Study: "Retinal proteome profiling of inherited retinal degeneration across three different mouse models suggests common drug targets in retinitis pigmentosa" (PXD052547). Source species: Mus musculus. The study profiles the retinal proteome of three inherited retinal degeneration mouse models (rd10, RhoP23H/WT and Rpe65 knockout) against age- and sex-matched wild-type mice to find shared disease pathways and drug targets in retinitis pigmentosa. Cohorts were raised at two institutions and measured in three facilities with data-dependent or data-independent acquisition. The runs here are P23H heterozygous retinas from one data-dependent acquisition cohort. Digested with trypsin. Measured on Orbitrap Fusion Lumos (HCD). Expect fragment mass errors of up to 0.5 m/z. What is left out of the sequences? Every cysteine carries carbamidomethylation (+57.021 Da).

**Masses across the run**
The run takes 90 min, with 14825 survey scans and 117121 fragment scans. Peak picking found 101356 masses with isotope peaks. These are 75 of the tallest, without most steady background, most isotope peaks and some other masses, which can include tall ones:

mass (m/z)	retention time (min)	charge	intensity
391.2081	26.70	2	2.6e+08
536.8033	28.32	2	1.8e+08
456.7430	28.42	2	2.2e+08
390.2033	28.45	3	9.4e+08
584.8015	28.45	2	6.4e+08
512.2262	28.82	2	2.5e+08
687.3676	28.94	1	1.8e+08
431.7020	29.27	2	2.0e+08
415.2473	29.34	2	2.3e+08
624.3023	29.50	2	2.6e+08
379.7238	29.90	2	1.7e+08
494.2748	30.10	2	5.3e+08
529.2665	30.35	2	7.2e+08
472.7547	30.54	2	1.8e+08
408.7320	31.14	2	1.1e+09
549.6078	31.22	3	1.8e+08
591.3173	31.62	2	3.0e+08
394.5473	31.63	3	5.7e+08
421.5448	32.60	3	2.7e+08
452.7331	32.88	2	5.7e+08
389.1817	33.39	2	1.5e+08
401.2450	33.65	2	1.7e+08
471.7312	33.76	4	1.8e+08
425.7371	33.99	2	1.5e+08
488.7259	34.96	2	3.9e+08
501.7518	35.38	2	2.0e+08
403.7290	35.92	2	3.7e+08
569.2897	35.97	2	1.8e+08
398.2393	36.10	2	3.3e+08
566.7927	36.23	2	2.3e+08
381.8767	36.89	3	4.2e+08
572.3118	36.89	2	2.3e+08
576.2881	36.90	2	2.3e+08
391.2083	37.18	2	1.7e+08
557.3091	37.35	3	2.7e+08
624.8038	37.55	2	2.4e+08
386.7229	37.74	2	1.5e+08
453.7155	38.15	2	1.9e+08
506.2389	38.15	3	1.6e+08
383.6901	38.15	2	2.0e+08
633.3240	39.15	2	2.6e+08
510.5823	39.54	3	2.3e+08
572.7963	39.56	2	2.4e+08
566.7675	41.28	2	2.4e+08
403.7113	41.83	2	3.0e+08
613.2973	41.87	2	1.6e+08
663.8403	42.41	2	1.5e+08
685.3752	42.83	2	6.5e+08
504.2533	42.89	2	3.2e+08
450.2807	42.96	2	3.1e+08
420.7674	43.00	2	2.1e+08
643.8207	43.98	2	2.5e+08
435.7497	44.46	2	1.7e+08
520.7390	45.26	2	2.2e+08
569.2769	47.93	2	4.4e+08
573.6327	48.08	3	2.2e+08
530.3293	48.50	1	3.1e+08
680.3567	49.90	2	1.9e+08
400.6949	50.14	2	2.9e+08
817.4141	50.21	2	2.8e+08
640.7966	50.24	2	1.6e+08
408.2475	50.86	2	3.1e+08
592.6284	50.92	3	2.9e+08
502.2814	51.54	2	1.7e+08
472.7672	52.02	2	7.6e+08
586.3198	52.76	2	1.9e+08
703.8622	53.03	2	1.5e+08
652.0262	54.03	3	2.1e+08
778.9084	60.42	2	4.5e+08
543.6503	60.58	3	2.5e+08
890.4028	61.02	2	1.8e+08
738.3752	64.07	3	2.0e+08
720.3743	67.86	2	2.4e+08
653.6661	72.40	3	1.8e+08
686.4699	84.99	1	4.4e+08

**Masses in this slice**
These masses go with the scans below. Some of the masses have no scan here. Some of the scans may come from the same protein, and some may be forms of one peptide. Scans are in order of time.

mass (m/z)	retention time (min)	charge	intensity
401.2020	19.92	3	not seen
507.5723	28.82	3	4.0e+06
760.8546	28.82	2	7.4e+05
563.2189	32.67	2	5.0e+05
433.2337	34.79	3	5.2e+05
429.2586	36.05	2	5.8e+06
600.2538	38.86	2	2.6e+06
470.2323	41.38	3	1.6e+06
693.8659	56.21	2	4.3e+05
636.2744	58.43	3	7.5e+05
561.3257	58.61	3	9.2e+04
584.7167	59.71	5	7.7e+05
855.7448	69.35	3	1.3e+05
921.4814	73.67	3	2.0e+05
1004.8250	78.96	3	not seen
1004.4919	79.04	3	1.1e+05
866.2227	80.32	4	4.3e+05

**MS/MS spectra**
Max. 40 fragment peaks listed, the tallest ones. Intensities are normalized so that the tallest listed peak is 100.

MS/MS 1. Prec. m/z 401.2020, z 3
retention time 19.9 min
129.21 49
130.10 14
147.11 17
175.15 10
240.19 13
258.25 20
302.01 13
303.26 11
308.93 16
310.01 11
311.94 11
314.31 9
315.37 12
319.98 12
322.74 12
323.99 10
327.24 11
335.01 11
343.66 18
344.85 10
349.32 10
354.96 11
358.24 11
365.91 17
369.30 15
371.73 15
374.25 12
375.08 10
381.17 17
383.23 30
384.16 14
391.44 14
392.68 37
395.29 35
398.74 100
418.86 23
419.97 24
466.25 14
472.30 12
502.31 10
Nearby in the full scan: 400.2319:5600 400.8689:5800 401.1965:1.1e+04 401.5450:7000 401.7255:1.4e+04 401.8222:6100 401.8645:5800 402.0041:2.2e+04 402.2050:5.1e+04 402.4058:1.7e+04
Peptide matches: {"TRLSGYETM[Oxidation]K": "tentative"}
From: Mitogen-activated protein kinase kinase kinase 3 (Map3k3, Q61084), if the peptide is right
Peak assignments:
129.21 → y1-H2O
395.29 → y3
258.25 → b2 or b5²⁺
147.11 → y1
240.19 → b2-H2O

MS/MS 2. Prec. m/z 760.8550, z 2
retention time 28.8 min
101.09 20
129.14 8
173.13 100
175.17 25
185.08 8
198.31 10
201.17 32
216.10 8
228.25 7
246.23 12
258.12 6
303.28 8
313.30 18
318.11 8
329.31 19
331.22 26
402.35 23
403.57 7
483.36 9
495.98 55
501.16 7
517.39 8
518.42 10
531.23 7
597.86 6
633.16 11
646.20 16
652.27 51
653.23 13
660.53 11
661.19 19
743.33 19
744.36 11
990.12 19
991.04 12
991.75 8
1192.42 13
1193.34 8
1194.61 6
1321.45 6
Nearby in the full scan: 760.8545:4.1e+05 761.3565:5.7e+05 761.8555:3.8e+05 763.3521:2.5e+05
Peptide matches: {"TVQSDPSCEDVKR": "confident"}
From: Isoform 2 of ADP-ribosylation factor-like protein 6 (Arl6, O88848-2)
Peak assignments:
173.13 → a2
495.98 → y8²⁺
201.17 → b2
175.17 → y1
402.35 → y3
329.31 → b3
661.19 → y11²⁺
646.20 → y5
1192.42 → y10
303.28 → y2
1193.34 → y10 iso1
517.39 → y4
531.23 → b5

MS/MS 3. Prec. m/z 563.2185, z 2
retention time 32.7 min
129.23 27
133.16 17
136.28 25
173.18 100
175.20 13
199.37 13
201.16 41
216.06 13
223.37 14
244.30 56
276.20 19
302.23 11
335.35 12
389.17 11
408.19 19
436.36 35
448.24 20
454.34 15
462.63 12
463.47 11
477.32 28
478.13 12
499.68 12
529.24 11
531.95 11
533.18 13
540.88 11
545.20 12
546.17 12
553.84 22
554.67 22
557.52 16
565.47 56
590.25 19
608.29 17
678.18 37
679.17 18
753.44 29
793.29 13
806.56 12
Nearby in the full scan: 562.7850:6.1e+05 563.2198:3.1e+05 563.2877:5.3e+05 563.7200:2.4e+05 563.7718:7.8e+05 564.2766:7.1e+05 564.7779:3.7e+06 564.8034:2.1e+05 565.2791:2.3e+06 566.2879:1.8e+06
Peptide matches: {"GDCDLETCR": "confident"}
From: Diacylglycerol kinase iota (Dgki, D3YWQ0)
Peak assignments:
173.18 → b2
565.47 → y4
436.36 → y3
477.32 → y7²⁺
448.24 → b4
175.20 → y1
335.35 → y2

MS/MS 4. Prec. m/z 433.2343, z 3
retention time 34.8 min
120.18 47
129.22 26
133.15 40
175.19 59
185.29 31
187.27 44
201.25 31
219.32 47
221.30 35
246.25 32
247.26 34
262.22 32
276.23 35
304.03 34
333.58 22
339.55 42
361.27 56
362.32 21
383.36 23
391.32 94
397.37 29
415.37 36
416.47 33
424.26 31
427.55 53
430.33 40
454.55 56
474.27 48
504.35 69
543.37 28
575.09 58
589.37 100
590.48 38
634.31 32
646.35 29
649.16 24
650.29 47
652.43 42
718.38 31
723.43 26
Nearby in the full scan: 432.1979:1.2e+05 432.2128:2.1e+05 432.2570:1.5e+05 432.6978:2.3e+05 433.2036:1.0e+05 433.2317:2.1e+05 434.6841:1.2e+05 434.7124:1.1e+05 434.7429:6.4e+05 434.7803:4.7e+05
Peptide matches: {"RPEAPTAALSER": "confident"}
From: Calcipressin-3 (Rcan3, Q9JKK0)
Peak assignments:
391.32 → y3
504.35 → y4
175.19 → y1
454.55 → b9²⁺
427.55 → parent-H2O³⁺
652.43 → b6
276.23 → b5²⁺
304.03 → y2
646.35 → y6
129.22 → a1
723.43 → b7
383.36 → b3

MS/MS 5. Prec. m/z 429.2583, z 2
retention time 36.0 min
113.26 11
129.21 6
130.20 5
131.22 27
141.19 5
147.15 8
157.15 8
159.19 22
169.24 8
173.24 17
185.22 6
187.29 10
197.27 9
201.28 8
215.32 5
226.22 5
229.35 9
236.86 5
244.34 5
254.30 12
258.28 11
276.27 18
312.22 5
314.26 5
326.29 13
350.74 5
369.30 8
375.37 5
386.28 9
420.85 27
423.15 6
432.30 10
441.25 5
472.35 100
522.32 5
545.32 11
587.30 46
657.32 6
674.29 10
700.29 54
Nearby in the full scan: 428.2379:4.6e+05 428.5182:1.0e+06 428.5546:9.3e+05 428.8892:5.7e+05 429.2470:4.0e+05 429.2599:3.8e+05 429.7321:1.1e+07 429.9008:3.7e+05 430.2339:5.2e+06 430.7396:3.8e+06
Peptide matches: {"VGTTLAAPK": "leaning", "KEKPVEK": "doubtful"}
From: Isoform 2 of PR domain zinc finger protein 1 (Prdm1, Q60636-2) (or a close relative), if the peptide is right
Peak assignments (top candidate):
472.35 → b5
258.28 → b3
386.28 → y4
147.15 → y1
369.30 → y4-NH3
157.15 → b2
226.22 → y2-H2O
244.34 → y2

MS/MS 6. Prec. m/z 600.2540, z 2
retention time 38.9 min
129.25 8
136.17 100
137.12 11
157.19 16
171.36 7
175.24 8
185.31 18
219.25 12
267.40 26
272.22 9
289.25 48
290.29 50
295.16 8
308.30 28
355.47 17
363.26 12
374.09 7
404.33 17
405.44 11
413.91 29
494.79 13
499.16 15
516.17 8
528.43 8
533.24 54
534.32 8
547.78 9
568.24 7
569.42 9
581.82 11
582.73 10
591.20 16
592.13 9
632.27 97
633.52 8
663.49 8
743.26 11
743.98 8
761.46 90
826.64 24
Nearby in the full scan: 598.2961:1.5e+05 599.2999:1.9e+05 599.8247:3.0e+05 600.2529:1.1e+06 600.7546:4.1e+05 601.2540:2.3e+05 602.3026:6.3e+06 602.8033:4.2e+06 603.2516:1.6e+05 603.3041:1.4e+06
Peptide matches: {"GSYMEVEDNR": "confident"}
From: Aquaporin-4 (Aqp4, P55088)
Peak assignments:
136.17 → imm Y
632.27 → y5
761.46 → y6
533.24 → y4
290.29 → b3-H2O
289.25 → y2
308.30 → b3
404.33 → y3
157.19 → y1-H2O
591.20 → parent-H2O²⁺
272.22 → y2-NH3
534.32 → y4 iso1
528.43 → y8²⁺
175.24 → y1
568.24 → b5

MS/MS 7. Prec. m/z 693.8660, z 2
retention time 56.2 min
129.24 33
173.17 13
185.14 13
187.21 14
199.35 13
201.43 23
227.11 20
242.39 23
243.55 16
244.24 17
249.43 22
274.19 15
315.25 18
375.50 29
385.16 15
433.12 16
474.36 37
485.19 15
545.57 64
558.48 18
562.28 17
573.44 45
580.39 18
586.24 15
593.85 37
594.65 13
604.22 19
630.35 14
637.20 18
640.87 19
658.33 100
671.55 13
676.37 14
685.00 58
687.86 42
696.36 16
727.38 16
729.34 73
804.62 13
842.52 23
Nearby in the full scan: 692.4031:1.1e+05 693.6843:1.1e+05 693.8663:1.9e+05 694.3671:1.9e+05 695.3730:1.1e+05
Peptide matches: {"EAASRDVLAADLR": "leaning"}
From: Protein mono-ADP-ribosyltransferase PARP16 (Parp16, Q7TMM8), if the peptide is right
Peak assignments:
658.33 → y6
729.34 → b7
545.57 → y5
685.00 → parent-H2O²⁺
474.36 → y4
593.85 → y11²⁺
842.52 → b8
558.48 → y10²⁺
244.24 → a3
630.35 → b6
173.17 → a2

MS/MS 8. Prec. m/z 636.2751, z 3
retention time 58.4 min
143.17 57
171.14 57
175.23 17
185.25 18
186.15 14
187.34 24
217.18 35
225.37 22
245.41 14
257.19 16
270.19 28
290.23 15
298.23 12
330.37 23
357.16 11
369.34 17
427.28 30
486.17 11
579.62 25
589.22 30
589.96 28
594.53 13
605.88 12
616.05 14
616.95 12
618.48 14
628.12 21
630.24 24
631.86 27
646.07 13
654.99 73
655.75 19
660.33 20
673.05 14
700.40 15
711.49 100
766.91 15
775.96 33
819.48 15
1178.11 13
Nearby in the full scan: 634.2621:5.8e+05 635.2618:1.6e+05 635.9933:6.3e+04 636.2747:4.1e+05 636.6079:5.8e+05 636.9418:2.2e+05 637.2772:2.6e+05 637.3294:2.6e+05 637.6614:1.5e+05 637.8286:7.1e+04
Peptide matches: {"GLVSELMDDCSCIHDR": "confident"}
From: Gamma-crystallin A (Cryga, P04345)
Peak assignments:
711.49 → y11²⁺
654.99 → y10²⁺
143.17 → a2
171.14 → b2
775.96 → y12²⁺
589.22 → y9²⁺
427.28 → y3
270.19 → b3
175.23 → y1
766.91 → y12-H2O²⁺
700.40 → y5
290.23 → y2
819.48 → y13²⁺
357.16 → b4

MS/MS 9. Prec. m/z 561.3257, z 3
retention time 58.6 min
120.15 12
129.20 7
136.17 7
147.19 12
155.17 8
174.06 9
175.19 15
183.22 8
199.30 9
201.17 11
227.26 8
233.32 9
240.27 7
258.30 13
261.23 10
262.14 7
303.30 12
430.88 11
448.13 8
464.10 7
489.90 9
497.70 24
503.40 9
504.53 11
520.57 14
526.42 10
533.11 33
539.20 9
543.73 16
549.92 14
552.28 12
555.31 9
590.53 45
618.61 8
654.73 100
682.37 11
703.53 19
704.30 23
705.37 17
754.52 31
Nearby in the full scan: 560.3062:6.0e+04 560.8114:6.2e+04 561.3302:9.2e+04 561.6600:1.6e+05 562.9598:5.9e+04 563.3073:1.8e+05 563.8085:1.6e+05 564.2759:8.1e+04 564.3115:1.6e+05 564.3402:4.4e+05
Peptide matches: {"SSTVQN[Deamidated]LLRPPIISR": "fairly confident"}
From: Retinoschisin (Rs1, Q9Z1L4)
Peak assignments:
654.73 → y11²⁺ or b12²⁺
590.53 → y10²⁺
533.11 → y9²⁺
754.52 → y13²⁺ or b14²⁺
704.30 → y12²⁺
175.19 → y1 or b2
147.19 → a2
682.37 → y6
503.40 → b5

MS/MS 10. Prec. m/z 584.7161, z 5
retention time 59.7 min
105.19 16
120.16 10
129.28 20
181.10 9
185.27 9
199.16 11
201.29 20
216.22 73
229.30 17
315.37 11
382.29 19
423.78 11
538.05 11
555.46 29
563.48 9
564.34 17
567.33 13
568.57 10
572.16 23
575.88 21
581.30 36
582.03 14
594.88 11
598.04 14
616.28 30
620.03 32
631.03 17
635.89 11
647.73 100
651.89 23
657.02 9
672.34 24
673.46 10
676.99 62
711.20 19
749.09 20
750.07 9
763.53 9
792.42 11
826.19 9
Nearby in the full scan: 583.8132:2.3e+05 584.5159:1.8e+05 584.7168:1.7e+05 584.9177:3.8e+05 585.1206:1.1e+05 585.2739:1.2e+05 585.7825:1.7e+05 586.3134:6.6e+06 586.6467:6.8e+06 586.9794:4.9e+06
Peptide matches: {"SQVETEDLILKPGVVHVIDIDRGEEK with an M+1 precursor": "fairly confident"}
From: Aquaporin-4 (Aqp4, P55088)
Peak assignments:
216.22 → b2
581.30 → parent-H2O⁵⁺
792.42 → y21³⁺
199.16 → b2-NH3
538.05 → y9²⁺
423.78 → y7²⁺

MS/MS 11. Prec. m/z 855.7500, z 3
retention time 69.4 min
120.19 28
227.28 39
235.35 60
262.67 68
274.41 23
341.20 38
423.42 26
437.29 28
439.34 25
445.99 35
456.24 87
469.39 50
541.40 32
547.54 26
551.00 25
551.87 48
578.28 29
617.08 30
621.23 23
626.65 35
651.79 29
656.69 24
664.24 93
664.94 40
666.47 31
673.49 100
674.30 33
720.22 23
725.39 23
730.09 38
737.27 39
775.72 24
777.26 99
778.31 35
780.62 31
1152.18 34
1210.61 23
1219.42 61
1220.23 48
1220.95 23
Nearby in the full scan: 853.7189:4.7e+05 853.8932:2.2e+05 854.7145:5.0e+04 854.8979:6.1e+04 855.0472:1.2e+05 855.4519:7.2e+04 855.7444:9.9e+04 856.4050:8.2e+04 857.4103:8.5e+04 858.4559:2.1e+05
Peptide matches: {"DFLSCRPTEIPENDILLCESR with an M+1 precursor": "leaning"}
Peak assignments:
673.49 → y11²⁺
777.26 → y6
664.24 → y5
1219.42 → b10
1220.23 → b10 iso1
730.09 → y12²⁺
778.31 → y6 iso1
1152.18 → b19²⁺
780.62 → b13²⁺
120.19 → imm F
551.00 → y4

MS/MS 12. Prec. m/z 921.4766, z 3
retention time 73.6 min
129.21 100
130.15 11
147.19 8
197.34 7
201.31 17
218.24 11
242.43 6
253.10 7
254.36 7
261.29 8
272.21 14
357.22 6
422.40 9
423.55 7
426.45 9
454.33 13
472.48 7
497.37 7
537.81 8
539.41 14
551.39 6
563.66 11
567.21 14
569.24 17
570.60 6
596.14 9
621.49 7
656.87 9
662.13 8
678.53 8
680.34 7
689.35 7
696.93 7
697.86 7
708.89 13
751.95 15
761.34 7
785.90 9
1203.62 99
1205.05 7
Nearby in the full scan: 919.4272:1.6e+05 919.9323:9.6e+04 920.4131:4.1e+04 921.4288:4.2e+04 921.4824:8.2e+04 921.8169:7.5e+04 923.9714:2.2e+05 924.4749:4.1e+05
Peptide matches: {"DLKPENLLIDHQGYIQ[Deamidated]VTDFGFAK": "tentative", "DLKPEN[Deamidated]LLIDHQGYIQVTDFGFAK": "doubtful", "DLKPENLLIDHQGYIQVTDFGFAK with an M+1 precursor": "doubtful", "DLKPENLLIDHQ[Deamidated]GYIQVTDFGFAK": "doubtful"}
From: cAMP-dependent protein kinase catalytic subunit beta (Prkacb, P68181), if the peptide is right
Peak assignments (top candidate):
129.21 → y1-H2O
1203.62 → y21²⁺
201.31 → a2 or y2-NH3
569.24 → y5
454.33 → b4
708.89 → b12²⁺
218.24 → y2
422.40 → y4
147.19 → y1
680.34 → b6-NH3
357.22 → b3
551.39 → y5-H2O

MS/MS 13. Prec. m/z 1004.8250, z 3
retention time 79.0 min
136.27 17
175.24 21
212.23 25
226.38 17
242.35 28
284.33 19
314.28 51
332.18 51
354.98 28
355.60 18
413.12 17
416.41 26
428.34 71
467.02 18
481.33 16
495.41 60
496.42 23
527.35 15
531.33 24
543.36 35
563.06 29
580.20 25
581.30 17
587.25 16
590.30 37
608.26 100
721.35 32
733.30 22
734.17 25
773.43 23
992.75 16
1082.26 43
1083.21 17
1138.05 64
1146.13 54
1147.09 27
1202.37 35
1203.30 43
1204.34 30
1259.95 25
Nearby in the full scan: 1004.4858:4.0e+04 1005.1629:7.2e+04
Peptide matches: {"DSEYLLQENEPNLSLDQHLLEDLQR with an M+1 precursor": "leaning", "DSEYLLQEN[Deamidated]EPNLSLDQHLLEDLQR": "doubtful", "DSEYLLQENEPN[Deamidated]LSLDQHLLEDLQR": "doubtful"}
From: ATP-dependent DNA/RNA helicase DHX36 (Dhx36, Q8VHK9), if the peptide is right
Peak assignments (top candidate):
608.26 → b5
495.41 → b4
1146.13 → y19²⁺
332.18 → b3
1082.26 → y18²⁺
590.30 → b5-H2O
1202.37 → y20²⁺
721.35 → b6
416.41 → y3
734.17 → y12²⁺
531.33 → y4
496.42 → b4 iso1
773.43 → y6
175.24 → y1
136.27 → imm Y
527.35 → y13³⁺

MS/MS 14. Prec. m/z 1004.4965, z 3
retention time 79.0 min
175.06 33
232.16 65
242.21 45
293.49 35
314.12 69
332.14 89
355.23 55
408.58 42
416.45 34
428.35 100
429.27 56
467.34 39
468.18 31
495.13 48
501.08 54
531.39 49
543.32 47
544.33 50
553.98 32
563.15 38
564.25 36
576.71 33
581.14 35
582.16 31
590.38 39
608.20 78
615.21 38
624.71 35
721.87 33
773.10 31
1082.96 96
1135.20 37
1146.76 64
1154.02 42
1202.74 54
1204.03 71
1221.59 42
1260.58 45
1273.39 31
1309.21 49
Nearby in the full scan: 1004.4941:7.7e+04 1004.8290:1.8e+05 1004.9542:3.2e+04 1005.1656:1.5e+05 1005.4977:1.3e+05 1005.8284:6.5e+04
Peptide matches: {"DSEYLLQENEPNLSLDQHLLEDLQR": "fairly confident"}
From: ATP-dependent DNA/RNA helicase DHX36 (Dhx36, Q8VHK9)
Peak assignments:
332.14 → b3
608.20 → b5
1202.74 → y20²⁺
531.39 → y4
495.13 → b4
1221.59 → b10
416.45 → y3
721.87 → y18³⁺
175.06 → y1 or a2

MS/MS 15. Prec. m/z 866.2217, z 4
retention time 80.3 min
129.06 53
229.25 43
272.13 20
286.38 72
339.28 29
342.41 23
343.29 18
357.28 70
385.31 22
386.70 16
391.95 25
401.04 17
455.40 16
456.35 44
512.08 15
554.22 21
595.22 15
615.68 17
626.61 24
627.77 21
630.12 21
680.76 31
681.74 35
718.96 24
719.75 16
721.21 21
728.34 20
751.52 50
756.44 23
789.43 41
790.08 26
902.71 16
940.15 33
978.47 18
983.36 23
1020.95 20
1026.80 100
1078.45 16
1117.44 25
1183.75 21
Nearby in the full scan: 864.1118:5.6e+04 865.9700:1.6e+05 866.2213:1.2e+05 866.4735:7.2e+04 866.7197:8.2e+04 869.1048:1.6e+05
Peptide matches: {"IDGVEQLNNILVIGM[Oxidation]TN[Deamidated]RPDLIDEALLRPGR": "doubtful"}
From: Vesicle-fusing ATPase (Nsf, P46460), if the peptide is right
Peak assignments:
1026.80 → y9
286.38 → b3
357.28 → a4
456.35 → y8²⁺
229.25 → b2
391.95 → y7²⁺
718.96 → y19³⁺
385.31 → b4
1183.75 → y21²⁺
1020.95 → y18²⁺ or y27-H2O³⁺

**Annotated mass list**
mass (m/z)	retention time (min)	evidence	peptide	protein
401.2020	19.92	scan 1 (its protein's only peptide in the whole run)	TRLSGYETM[Oxidation]K (only a guess)	Map3k3, if the peptide is right (rests on one peptide)
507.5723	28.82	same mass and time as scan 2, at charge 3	TVQSDPSCEDVKR	Arl6
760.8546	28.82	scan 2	TVQSDPSCEDVKR	Arl6
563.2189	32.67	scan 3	GDCDLETCR	Dgki
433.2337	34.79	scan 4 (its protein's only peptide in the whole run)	RPEAPTAALSER	Rcan3 (rests on one peptide)
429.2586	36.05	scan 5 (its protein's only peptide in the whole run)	VGTTLAAPK (uncertain)	Prdm1 (or a close relative), if the peptide is right (rests on one peptide)
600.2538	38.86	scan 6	GSYMEVEDNR	Aqp4
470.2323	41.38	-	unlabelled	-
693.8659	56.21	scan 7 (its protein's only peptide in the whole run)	EAASRDVLAADLR (uncertain)	Parp16, if the peptide is right (rests on one peptide)
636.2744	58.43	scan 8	GLVSELMDDCSCIHDR	Cryga
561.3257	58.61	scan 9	SSTVQN[Deamidated]LLRPPIISR	Rs1
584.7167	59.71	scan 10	SQVETEDLILKPGVVHVIDIDRGEEK with an M+1 precursor	Aqp4
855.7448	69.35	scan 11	DFLSCRPTEIPENDILLCESR with an M+1 precursor (uncertain)	-
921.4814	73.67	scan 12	DLKPENLLIDHQGYIQ[Deamidated]VTDFGFAK (only a guess)	Prkacb, if the peptide is right
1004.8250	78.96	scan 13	DSEYLLQENEPNLSLDQHLLEDLQR with an M+1 precursor (uncertain)	Dhx36, if the peptide is right
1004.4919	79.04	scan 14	DSEYLLQENEPNLSLDQHLLEDLQR	Dhx36
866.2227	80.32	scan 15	IDGVEQLNNILVIGM[Oxidation]TN[Deamidated]RPDLIDEALLRPGR (only a guess)	Nsf, if the peptide is right

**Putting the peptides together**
- Scans 6 and 10: 2 peptides of Aquaporin-4 (Aqp4, P55088). These scans cover residues 275-310 of its 323 residues.